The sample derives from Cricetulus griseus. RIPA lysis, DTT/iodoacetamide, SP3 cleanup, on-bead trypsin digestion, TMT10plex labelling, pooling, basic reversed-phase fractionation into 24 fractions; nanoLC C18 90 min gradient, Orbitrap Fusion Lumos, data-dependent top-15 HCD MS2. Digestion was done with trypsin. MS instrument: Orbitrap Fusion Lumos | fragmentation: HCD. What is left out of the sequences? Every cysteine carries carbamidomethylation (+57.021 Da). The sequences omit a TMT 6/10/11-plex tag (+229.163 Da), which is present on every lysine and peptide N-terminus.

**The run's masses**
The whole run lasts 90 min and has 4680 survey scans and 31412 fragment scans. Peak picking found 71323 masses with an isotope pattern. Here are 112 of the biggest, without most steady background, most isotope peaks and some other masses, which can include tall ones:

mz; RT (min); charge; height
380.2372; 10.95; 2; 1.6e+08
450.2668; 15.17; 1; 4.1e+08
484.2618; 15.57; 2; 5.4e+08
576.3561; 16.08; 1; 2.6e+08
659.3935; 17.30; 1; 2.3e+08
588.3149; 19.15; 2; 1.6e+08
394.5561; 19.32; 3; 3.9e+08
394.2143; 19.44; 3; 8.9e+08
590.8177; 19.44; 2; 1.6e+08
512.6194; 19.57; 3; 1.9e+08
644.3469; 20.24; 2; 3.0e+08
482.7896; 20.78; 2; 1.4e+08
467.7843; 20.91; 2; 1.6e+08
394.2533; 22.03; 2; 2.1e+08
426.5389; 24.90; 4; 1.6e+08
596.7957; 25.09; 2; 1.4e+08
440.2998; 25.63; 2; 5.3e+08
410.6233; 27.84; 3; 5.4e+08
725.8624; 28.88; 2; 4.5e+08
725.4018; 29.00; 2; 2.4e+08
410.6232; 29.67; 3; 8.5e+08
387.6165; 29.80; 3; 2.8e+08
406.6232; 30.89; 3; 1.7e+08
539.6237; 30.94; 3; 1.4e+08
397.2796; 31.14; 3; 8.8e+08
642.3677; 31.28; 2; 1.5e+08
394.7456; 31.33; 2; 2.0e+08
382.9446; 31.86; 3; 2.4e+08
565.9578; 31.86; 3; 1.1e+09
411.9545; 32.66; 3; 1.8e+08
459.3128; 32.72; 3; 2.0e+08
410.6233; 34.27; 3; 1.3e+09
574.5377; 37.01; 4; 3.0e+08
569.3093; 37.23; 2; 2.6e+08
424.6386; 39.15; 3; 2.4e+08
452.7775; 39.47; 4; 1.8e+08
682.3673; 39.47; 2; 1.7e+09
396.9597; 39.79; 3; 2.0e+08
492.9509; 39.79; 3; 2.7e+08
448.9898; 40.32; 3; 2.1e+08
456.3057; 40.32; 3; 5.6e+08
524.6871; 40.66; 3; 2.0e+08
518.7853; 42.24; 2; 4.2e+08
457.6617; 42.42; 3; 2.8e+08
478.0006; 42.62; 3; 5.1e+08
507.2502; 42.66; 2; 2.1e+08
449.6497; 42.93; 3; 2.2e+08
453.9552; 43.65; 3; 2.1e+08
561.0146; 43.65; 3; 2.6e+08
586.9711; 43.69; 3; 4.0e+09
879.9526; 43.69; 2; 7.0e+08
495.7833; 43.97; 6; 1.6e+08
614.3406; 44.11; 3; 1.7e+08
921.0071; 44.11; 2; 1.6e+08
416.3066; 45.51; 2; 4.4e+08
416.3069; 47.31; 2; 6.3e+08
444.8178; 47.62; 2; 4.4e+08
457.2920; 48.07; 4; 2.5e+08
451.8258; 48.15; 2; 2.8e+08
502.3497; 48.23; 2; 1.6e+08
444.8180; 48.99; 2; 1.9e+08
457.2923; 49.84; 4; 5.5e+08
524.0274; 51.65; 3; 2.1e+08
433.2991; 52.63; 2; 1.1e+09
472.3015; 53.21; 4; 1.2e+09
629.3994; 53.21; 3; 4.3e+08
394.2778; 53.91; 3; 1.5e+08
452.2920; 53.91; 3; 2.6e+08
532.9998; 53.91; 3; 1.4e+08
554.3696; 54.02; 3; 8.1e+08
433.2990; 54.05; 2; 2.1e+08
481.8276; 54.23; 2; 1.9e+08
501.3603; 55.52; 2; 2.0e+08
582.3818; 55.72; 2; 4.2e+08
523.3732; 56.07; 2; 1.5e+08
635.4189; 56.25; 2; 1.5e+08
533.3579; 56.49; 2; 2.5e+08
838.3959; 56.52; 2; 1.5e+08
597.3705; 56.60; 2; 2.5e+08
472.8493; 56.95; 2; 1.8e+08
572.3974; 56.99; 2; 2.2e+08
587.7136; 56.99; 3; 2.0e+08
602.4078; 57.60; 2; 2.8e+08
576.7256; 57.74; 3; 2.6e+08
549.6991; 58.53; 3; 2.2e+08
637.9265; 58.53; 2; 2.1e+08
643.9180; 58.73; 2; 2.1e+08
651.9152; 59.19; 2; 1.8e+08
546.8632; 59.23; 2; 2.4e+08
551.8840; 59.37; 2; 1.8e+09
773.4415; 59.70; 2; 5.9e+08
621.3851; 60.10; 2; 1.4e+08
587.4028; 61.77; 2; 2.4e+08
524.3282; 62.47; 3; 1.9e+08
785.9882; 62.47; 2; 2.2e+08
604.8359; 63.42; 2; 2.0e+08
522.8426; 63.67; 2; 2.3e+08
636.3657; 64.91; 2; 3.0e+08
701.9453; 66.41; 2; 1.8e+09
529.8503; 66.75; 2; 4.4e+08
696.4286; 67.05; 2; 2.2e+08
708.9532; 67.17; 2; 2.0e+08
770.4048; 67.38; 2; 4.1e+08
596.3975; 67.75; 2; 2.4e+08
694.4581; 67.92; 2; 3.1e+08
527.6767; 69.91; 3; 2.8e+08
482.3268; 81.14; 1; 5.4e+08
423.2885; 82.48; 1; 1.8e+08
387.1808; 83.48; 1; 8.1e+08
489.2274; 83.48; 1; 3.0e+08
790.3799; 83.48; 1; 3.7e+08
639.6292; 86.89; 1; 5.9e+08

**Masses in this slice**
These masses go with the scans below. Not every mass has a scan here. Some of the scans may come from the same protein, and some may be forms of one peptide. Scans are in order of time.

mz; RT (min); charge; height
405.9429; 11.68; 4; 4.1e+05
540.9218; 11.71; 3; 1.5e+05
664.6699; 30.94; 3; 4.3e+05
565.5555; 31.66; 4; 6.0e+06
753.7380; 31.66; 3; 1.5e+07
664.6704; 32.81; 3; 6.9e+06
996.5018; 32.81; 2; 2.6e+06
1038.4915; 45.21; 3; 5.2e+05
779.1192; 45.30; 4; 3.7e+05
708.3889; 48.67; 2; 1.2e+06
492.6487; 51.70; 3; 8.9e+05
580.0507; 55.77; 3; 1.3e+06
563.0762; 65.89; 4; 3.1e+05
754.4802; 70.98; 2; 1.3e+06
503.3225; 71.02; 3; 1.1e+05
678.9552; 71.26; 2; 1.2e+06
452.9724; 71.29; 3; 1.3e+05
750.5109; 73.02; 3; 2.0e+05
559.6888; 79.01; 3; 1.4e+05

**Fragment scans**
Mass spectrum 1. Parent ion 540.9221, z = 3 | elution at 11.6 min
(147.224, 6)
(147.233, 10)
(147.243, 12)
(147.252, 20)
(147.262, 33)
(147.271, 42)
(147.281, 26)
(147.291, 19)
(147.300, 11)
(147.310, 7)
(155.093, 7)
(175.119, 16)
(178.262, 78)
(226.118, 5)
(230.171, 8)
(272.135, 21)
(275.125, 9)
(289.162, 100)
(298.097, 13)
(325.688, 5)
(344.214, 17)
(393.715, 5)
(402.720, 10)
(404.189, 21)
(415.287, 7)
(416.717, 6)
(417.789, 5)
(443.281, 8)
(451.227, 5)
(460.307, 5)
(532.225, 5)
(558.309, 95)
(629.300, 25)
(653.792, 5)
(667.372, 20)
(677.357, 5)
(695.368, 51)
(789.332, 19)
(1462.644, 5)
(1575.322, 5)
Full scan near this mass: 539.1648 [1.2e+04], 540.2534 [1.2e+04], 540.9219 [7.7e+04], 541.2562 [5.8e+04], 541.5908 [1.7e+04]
Ranked matches:
#1 NVDHHCPQN(deam)NR, 0.99
Source protein: Guanine nucleotide-binding protein-like 3-like protein (H671_xg20642, A0A061HUT7)
Matched peaks: 175.119 y(1), 226.118 int. PQ, 230.171 whole tag, 272.135 y(2)-NH3, 275.125 int. HH, 289.162 y(2), 298.097 int. HC, 344.214 b(1), 404.189 y(3), 415.287 a(2), 416.717 b(5)++, 443.281 b(2), 532.225 y(8)++, 558.309 b(3), 629.300 y(5), 667.372 a(4), 677.357 b(4)-H2O, 695.368 b(4), 789.332 y(6)

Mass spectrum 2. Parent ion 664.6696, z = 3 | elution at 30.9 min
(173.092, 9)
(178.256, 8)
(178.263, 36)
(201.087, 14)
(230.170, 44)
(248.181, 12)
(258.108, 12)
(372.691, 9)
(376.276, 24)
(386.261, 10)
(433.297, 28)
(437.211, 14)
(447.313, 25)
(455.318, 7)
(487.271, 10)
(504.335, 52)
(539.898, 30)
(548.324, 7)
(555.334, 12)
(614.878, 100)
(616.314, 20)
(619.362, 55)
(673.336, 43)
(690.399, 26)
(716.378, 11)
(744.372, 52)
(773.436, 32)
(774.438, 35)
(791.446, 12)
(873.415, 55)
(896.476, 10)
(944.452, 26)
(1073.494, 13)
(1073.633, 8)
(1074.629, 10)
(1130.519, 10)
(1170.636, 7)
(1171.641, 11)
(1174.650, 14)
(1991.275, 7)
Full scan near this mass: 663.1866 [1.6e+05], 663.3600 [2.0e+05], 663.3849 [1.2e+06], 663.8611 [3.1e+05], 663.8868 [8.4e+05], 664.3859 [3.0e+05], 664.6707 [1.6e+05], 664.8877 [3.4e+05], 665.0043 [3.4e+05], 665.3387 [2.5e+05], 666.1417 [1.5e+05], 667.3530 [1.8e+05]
Ranked matches:
#1 EAGEGAEAEGATADGAK, 0.99
Source protein: Myristoylated alanine-rich C-kinase substrate (Marcks, A0A3L7I4Q7)
Matched peaks: 173.092 int. AT, 201.087 int. AE, 230.170 whole tag, 258.108 int. AGE, 376.276 y(1), 447.313 y(2), 487.271 b(3), 504.335 y(3), 616.314 b(4), 619.362 y(4), 673.336 b(5), 690.399 y(5), 716.378 a(6), 744.372 b(6), 773.436 y(6)-H2O, 791.446 y(6), 873.415 b(7), 944.452 b(8), 1073.494 b(9), 1130.519 b(10)

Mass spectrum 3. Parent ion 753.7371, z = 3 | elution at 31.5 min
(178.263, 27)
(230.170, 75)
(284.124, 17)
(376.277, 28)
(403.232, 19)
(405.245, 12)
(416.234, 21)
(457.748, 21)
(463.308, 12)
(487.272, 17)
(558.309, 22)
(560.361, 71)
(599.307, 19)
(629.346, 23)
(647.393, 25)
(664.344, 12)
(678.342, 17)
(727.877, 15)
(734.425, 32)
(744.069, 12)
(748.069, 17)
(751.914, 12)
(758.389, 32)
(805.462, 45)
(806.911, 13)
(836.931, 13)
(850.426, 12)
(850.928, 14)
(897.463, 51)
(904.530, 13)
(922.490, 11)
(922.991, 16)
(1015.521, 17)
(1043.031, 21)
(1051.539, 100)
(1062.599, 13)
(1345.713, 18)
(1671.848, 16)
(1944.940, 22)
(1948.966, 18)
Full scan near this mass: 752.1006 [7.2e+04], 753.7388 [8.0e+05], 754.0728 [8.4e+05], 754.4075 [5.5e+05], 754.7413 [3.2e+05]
Ranked matches:
#1 GEAAAERPGESAVASSPSK, 0.99
Source protein: Myristoylated alanine-rich C-kinase substrate (Marcks, A0A3L7I4Q7)
Matched peaks: 230.170 whole tag, 284.124 int. PGE, 376.277 y(1), 403.232 y(6)++, 416.234 b(2), 457.748 b(7)++, 463.308 y(2), 487.272 b(3), 558.309 b(4), 560.361 y(3), 599.307 b(10)++, 629.346 b(5), 647.393 y(4), 678.342 b(12)++, 727.877 b(13)++, 734.425 y(5), 748.069 prec-NH3+++, 758.389 b(6), 805.462 y(6), 806.911 b(15)++, 850.426 b(16)++, 850.928 b(16)++ iso1, 897.463 b(7)-NH3, 904.530 y(7), 922.490 y(17)++, 922.991 y(17)++ iso1, 1051.539 b(9)-NH3, 1062.599 y(9), 1345.713 y(12)

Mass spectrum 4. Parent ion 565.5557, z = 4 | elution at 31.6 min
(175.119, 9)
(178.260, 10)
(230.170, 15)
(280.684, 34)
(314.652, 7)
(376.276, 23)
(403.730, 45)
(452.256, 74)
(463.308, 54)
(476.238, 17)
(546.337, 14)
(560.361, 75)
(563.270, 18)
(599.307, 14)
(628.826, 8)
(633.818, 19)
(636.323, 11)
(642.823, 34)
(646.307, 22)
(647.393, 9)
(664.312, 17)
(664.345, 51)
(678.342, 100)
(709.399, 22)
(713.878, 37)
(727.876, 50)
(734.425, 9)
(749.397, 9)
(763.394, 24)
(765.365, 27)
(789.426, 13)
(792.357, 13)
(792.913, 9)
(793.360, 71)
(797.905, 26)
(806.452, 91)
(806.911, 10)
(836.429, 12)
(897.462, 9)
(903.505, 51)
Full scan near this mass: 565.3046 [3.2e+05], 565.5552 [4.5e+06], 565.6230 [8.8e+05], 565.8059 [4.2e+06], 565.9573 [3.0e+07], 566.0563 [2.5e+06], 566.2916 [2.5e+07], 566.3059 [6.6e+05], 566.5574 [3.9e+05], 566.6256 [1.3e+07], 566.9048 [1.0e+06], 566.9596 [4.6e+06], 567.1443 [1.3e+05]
The same neutral mass as scan 3, in a different charge state and at about the same time. Recurring here: scan 3's b(12)++, b(13)++, b(15)++, y(1), y(2), y(3), y(4) and y(5).
Ranked matches:
#1 GEAAAERPGESAVASSPSK, 0.99
Source protein: Myristoylated alanine-rich C-kinase substrate (Marcks, A0A3L7I4Q7)
Matched peaks: 230.170 whole tag, 280.684 y(3)++, 376.276 y(1), 463.308 y(2), 560.361 y(3), 599.307 b(10)++, 633.818 b(11)-H2O++, 642.823 b(11)++, 647.393 y(4), 678.342 b(12)++, 727.876 b(13)++, 734.425 y(5), 763.394 b(14)++, 797.905 b(15)-H2O++, 806.911 b(15)++, 897.462 b(7)-NH3

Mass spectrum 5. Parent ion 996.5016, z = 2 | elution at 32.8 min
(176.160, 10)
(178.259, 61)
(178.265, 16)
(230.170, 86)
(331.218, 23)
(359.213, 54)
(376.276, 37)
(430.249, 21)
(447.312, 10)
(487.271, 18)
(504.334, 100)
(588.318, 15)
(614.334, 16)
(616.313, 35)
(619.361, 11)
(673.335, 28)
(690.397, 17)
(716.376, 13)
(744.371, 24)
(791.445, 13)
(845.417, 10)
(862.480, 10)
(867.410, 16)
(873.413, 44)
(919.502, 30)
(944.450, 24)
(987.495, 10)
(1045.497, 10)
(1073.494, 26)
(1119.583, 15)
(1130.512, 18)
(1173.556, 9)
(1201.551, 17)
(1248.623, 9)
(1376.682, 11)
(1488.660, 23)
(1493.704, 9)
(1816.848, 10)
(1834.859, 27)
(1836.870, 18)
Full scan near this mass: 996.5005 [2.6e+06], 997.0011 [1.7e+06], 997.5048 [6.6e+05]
The same neutral mass as scan 2, in a different charge state, but 2 min later. The peaks in common include scan 2's b(9), b(10), y(1), y(2), y(3), y(4), y(5) and y(6).
Ranked matches:
#1 EAGEGAEAEGATADGAK, 0.99
Source protein: Myristoylated alanine-rich C-kinase substrate (Marcks, A0A3L7I4Q7)
Matched peaks: 230.170 whole tag, 331.218 a(1), 359.213 b(1), 376.276 y(1), 430.249 b(2), 447.312 y(2), 487.271 b(3), 504.334 y(3), 588.318 a(4), 616.313 b(4), 619.361 y(4), 673.335 b(5), 690.397 y(5), 716.376 a(6), 744.371 b(6), 791.445 y(6), 845.417 a(7), 862.480 y(7), 873.413 b(7), 919.502 y(8), 944.450 b(8), 987.495 prec-H2O++, 1045.497 a(9), 1073.494 b(9), 1119.583 y(10), 1130.512 b(10), 1173.556 a(11), 1201.551 b(11), 1248.623 y(11), 1376.682 y(13), 1488.660 b(14)

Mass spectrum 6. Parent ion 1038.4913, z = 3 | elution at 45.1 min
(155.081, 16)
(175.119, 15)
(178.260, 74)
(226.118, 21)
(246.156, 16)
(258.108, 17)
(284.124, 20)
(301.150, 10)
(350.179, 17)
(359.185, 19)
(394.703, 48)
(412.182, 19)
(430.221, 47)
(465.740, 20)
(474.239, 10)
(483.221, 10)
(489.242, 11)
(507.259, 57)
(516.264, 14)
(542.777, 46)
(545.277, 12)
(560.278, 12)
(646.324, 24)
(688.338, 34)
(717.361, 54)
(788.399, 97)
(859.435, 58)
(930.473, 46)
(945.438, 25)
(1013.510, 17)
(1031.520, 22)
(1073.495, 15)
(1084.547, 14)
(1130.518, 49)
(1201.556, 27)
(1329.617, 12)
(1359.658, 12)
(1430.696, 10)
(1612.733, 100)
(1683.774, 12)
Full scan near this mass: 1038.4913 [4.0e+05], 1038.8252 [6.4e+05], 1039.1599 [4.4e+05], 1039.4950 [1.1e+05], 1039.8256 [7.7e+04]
Ranked matches:
#1 DEATAAAATAAGEAAPGEQAGGAGAEGAAGGEAR, 0.99
Source protein: Myristoylated alanine-rich C-kinase substrate (Marcks, A0A3L7I4Q7)
Matched peaks: 155.081 int. PG, 175.119 y(1), 226.118 int. APG, 246.156 y(2), 258.108 int. EQ, 284.124 int. PGE, 301.150 int. TAAG, 412.182 int. PGEQ, 474.239 b(2), 483.221 int. PGEQA, 489.242 y(5), 545.277 b(3), 560.278 y(6), 646.324 b(4), 688.338 y(8), 717.361 b(5), 788.399 b(6), 859.435 b(7), 930.473 b(8), 945.438 y(11), 1013.510 b(9)-H2O, 1031.520 b(9), 1073.495 y(13), 1084.547 b(10)-H2O, 1130.518 y(14), 1201.556 y(15), 1329.617 y(16), 1359.658 b(13), 1430.696 b(14), 1612.733 y(19), 1683.774 y(20)

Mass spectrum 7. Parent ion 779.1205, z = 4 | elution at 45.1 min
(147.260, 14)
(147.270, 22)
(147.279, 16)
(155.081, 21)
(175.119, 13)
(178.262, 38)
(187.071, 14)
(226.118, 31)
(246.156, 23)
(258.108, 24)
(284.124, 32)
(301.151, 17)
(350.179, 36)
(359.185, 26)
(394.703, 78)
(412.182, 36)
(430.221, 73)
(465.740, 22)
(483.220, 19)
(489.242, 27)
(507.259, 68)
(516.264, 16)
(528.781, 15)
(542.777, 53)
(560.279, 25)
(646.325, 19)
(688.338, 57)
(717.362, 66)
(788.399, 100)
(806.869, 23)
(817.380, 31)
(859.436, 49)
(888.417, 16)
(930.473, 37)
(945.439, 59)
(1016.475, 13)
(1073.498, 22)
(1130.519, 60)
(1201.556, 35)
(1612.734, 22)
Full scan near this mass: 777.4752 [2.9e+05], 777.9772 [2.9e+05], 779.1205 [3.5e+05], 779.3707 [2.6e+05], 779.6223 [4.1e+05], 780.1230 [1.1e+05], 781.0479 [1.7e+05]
Same neutral mass as scan 6, in a different charge state and at about the same time. Shared peaks include scan 6's y(5), y(6), y(8), y(11), y(13), y(14), y(15) and y(19).
Ranked matches:
#1 DEATAAAATAAGEAAPGEQAGGAGAEGAAGGEAR, 0.99
Source protein: Myristoylated alanine-rich C-kinase substrate (Marcks, A0A3L7I4Q7)
Matched peaks: 155.081 int. PG, 175.119 y(1), 187.071 int. GE, 226.118 int. APG, 246.156 y(2), 258.108 int. EQ, 284.124 int. PGE, 301.151 int. TAAG, 412.182 int. PGEQ, 483.220 int. PGEQA, 489.242 y(5), 560.279 y(6), 646.325 b(4), 688.338 y(8), 717.362 b(5), 788.399 b(6), 806.869 y(19)++, 817.380 y(9), 859.436 b(7), 888.417 y(10), 930.473 b(8), 945.439 y(11), 1016.475 y(12), 1073.498 y(13), 1130.519 y(14), 1201.556 y(15), 1612.734 y(19)

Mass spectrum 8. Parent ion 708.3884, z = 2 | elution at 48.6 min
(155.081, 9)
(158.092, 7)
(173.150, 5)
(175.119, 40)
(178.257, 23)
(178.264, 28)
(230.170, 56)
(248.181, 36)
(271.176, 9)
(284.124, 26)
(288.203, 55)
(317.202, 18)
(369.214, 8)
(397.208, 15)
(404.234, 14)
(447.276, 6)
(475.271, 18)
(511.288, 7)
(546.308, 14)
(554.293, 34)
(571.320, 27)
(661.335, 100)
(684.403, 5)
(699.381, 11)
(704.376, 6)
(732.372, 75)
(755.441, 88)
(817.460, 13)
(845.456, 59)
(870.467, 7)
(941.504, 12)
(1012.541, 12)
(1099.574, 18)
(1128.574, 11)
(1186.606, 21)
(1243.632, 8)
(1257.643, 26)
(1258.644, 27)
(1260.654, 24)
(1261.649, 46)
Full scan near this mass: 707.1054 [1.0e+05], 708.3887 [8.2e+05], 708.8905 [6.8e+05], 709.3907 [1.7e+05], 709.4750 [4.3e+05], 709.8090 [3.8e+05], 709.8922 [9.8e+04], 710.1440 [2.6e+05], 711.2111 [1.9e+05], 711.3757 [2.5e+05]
Ranked matches:
#1 SSAADALPGELR, 0.99
Source protein: Nuclear receptor coactivator 5 (Ncoa5, A0A9J7JUW5)
Matched peaks: 155.081 int. PG, 158.092 y(1)-NH3, 175.119 y(1), 230.170 whole tag, 271.176 y(2)-NH3, 284.124 int. PGE, 288.203 y(2), 317.202 b(1), 397.208 int. DALP, 404.234 b(2), 447.276 a(3), 475.271 b(3), 546.308 b(4), 554.293 y(5)-NH3, 571.320 y(5), 661.335 b(5), 684.403 y(6), 699.381 prec-H2O++, 704.376 a(6), 732.372 b(6), 755.441 y(7), 817.460 a(7), 845.456 b(7), 870.467 y(8), 941.504 y(9), 1012.541 y(10), 1099.574 y(11), 1128.574 b(10)

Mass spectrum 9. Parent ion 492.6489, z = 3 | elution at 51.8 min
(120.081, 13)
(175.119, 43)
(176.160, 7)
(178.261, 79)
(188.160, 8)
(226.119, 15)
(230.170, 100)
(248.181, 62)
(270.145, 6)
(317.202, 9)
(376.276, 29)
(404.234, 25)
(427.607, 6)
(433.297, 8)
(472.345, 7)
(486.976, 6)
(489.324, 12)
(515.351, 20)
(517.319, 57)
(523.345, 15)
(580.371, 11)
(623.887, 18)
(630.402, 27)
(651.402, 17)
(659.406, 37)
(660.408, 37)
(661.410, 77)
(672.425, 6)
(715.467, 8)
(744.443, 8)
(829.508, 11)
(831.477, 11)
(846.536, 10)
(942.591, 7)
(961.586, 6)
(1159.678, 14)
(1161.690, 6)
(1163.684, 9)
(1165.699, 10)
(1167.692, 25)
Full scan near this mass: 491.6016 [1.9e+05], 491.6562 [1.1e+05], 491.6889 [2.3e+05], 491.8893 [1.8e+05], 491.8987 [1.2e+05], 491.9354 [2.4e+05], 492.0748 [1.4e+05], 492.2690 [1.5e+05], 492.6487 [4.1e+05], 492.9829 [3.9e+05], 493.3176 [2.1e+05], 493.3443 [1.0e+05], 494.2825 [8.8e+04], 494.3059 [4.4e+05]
Ranked matches:
#1 SSLINSLKR, 0.99
Source protein: Guanine nucleotide-binding protein-like 3-like protein (H671_xg20642, A0A061HUT7)
Matched peaks: 175.119 y(1), 230.170 whole tag, 317.202 b(1), 404.234 b(2), 486.976 prec-NH3+++, 489.324 a(3), 515.351 y(2)-NH3, 517.319 b(3), 580.371 y(8)++, 630.402 b(4), 672.425 int. NSLK, 715.467 y(4)-NH3, 744.443 b(5), 829.508 y(5)-NH3, 831.477 b(6), 846.536 y(5), 942.591 y(6)-NH3

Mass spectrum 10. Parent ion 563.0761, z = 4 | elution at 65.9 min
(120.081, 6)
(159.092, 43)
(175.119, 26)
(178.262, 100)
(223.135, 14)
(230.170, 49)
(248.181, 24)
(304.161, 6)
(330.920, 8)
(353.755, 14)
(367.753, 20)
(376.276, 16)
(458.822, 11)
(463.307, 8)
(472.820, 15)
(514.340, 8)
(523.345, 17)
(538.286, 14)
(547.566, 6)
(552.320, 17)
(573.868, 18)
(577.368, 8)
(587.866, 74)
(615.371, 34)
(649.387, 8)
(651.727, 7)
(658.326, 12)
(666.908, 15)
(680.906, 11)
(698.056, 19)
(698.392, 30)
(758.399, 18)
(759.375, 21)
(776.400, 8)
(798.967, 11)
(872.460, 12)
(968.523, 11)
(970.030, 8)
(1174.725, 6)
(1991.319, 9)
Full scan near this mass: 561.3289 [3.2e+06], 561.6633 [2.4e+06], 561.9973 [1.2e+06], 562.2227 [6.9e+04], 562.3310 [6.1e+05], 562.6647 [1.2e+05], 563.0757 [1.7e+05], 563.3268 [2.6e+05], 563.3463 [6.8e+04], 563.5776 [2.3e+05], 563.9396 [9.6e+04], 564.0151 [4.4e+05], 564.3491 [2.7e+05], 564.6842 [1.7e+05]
Ranked matches:
#1 FKPLTEWLTTENRR, 0.99
Source protein: Angiotensin-converting enzyme (A0A8C2LUZ9)
Matched peaks: 120.081 immonium F, 159.092 immonium W, 175.119 y(1), 223.135 y(3)++, 230.170 whole tag, 367.753 b(2)++, 472.820 b(4)++, 514.340 b(5)-H2O++, 523.345 b(5)++, 538.286 y(8)++, 587.866 b(6)++, 658.326 y(5)-NH3, 680.906 b(7)++, 758.399 y(12)++, 759.375 y(6)-NH3, 776.400 y(6), 872.460 y(7)-NH3, 1174.725 b(6)

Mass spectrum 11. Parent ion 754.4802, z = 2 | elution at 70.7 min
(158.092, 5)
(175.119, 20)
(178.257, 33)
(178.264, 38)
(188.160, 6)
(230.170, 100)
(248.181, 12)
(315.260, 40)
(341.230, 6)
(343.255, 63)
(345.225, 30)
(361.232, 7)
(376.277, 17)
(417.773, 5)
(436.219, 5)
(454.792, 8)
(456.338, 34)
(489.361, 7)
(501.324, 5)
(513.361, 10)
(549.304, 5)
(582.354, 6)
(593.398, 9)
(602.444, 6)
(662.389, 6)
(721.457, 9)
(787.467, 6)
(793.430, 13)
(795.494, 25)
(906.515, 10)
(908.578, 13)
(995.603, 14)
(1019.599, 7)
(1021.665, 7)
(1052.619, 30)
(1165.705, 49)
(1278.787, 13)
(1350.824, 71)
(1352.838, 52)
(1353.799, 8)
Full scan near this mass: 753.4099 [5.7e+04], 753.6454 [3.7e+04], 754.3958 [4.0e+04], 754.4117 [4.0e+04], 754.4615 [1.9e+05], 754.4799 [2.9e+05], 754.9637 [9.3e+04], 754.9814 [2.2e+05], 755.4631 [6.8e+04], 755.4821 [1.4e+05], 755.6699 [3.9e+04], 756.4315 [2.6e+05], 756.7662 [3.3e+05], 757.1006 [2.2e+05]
Ranked matches:
#1 ILGPANLLLAQR, 0.99
Source protein: Angiotensin-converting enzyme (A0A8C2LUZ9)
Matched peaks: 158.092 y(1)-NH3, 175.119 y(1), 230.170 whole tag, 315.260 a(1), 343.255 b(1), 456.338 b(2), 513.361 b(3), 795.494 b(6), 908.578 b(7), 995.603 y(9), 1021.665 b(8), 1052.619 y(10), 1165.705 y(11)

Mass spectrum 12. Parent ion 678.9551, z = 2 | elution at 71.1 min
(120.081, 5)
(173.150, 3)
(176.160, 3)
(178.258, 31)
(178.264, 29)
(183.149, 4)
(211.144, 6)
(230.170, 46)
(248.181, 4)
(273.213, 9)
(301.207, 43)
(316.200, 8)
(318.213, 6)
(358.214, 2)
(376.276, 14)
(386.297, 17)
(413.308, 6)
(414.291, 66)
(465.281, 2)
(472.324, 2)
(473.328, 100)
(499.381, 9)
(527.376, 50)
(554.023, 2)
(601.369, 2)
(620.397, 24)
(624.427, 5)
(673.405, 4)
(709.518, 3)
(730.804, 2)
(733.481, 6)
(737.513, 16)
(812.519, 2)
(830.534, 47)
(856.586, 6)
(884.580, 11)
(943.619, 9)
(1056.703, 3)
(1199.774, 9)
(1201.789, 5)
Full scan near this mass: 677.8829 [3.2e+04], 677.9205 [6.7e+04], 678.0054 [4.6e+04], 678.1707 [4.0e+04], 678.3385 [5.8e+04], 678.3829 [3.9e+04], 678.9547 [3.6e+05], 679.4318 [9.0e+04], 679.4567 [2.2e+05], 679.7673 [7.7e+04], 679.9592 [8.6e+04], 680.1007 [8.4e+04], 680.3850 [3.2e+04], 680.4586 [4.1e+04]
Ranked matches:
#1 AILPLFPK, 0.99
Source protein: Angiotensin-converting enzyme (A0A8C2LUZ9)
Matched peaks: 120.081 immonium F, 183.149 int. LP-CO, 211.144 int. LP, 230.170 whole tag, 273.213 a(1), 301.207 b(1), 358.214 int. PLF, 376.276 y(1), 386.297 a(2), 414.291 b(2), 473.328 y(2), 499.381 a(3), 527.376 b(3), 620.397 y(3), 624.427 b(4), 709.518 a(5), 733.481 y(4), 737.513 b(5), 830.534 y(5), 856.586 a(6), 884.580 b(6), 943.619 y(6), 1056.703 y(7)

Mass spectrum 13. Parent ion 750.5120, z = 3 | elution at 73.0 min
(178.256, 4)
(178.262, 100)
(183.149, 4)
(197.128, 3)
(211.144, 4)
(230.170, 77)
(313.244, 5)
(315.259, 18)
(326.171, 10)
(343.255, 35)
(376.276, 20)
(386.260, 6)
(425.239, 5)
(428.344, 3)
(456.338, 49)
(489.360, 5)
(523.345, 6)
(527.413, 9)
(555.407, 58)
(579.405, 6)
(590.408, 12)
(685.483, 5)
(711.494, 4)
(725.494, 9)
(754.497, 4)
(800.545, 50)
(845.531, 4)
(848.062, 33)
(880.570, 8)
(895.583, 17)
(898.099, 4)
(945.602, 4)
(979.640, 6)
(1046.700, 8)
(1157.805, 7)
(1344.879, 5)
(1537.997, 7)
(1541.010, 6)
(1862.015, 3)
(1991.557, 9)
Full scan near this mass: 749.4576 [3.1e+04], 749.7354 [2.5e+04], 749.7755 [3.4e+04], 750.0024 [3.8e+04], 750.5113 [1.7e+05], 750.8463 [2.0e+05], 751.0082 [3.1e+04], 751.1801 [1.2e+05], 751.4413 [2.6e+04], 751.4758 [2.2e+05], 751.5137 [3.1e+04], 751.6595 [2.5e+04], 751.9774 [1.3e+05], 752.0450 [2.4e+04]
Ranked matches:
#1 ILVPVEVIKPITLK, 0.99
Source protein: Plexin-A4 (Plxna4, A0A9J7HB41)
Matched peaks: 183.149 int. PI-CO, 197.128 int. VP, 211.144 int. PI, 230.170 whole tag, 315.259 a(1), 326.171 int. PVE, 343.255 b(1), 376.276 y(1), 425.239 int. VPVE, 428.344 a(2), 456.338 b(2), 489.360 y(2), 527.413 a(3), 555.407 b(3), 579.405 y(6)++, 590.408 y(3), 685.483 y(8)++, 725.494 b(9)++, 800.545 y(5), 848.062 y(11)++, 880.570 b(6), 895.583 int. PVEVIK, 979.640 b(7), 1157.805 y(6)

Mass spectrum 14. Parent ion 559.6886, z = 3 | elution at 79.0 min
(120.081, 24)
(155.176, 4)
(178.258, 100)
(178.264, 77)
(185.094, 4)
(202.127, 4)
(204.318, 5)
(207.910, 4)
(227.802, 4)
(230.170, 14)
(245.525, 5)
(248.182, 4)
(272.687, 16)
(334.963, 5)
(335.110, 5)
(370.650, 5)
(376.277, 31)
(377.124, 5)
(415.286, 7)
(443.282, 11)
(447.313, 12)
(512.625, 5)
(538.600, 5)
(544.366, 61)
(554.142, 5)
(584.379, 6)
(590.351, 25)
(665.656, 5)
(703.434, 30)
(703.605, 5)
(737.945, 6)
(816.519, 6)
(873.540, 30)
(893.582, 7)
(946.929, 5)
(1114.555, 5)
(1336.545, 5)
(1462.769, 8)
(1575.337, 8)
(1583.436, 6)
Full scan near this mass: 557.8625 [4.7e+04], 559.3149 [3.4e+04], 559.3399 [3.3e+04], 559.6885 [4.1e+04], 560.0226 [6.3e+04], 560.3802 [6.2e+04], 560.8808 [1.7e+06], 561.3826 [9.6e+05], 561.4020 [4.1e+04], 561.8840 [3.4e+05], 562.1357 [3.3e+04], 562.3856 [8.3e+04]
Ranked matches:
#1 NVFLLGFIPAK, 0.99
Source protein: Regulator of nonsense transcripts 1 (Upf1, A0A9J7F8A5)
Matched peaks: 120.081 immonium F, 230.170 whole tag, 272.687 y(3)++, 376.277 y(1), 415.286 a(2), 443.282 b(2), 447.313 y(2), 544.366 y(3), 590.351 b(3), 703.434 b(4), 816.519 b(5), 873.540 b(6)

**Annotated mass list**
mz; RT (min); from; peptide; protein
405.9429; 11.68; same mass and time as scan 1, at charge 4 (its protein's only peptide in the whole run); NVDHHCPQN(deam)NR; Guanine nucleotide-binding protein-like 3-like protein (A0A061HUT7) (rests on one peptide)
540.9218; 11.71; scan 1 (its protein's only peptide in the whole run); NVDHHCPQN(deam)NR; Guanine nucleotide-binding protein-like 3-like protein (A0A061HUT7) (rests on one peptide)
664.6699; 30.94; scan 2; EAGEGAEAEGATADGAK; Marcks
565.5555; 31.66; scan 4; GEAAAERPGESAVASSPSK; Marcks
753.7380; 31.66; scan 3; GEAAAERPGESAVASSPSK; Marcks
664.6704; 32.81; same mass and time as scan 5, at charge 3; EAGEGAEAEGATADGAK; Marcks
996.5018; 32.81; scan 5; EAGEGAEAEGATADGAK; Marcks
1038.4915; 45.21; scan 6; DEATAAAATAAGEAAPGEQAGGAGAEGAAGGEAR; Marcks
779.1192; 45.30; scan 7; DEATAAAATAAGEAAPGEQAGGAGAEGAAGGEAR; Marcks
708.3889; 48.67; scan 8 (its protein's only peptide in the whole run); SSAADALPGELR; Ncoa5 (rests on one peptide)
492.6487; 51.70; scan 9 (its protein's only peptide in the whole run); SSLINSLKR; Guanine nucleotide-binding protein-like 3-like protein (A0A061HUT7) (rests on one peptide)
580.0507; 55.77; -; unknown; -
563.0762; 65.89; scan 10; FKPLTEWLTTENRR; Angiotensin-converting enzyme (A0A8C2LUZ9)
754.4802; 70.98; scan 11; ILGPANLLLAQR; Angiotensin-converting enzyme (A0A8C2LUZ9)
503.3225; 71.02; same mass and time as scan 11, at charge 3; ILGPANLLLAQR; Angiotensin-converting enzyme (A0A8C2LUZ9)
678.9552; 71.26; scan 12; AILPLFPK; Angiotensin-converting enzyme (A0A8C2LUZ9)
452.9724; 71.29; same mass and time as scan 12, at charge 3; AILPLFPK; Angiotensin-converting enzyme (A0A8C2LUZ9)
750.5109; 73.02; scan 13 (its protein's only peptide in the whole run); ILVPVEVIKPITLK; Plxna4 (rests on one peptide)
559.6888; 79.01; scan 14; NVFLLGFIPAK; Upf1

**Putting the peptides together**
- Scans 1 and 9: 2 peptides of Guanine nucleotide-binding protein-like 3-like protein (H671_xg20642, A0A061HUT7). These scans cover residues 317-325 and 555-565 of its 634 residues.
- Scans 2, 3, 4, 5, 6 and 7: 3 peptides of Myristoylated alanine-rich C-kinase substrate (Marcks, A0A3L7I4Q7). These scans cover residues 12-30 and 172-222 of its 320 residues.
- Scans 10, 11 and 12: 3 peptides of Angiotensin-converting enzyme (A0A8C2LUZ9). These scans cover residues 132-143, 803-810 and 1207-1220 of its 1313 residues.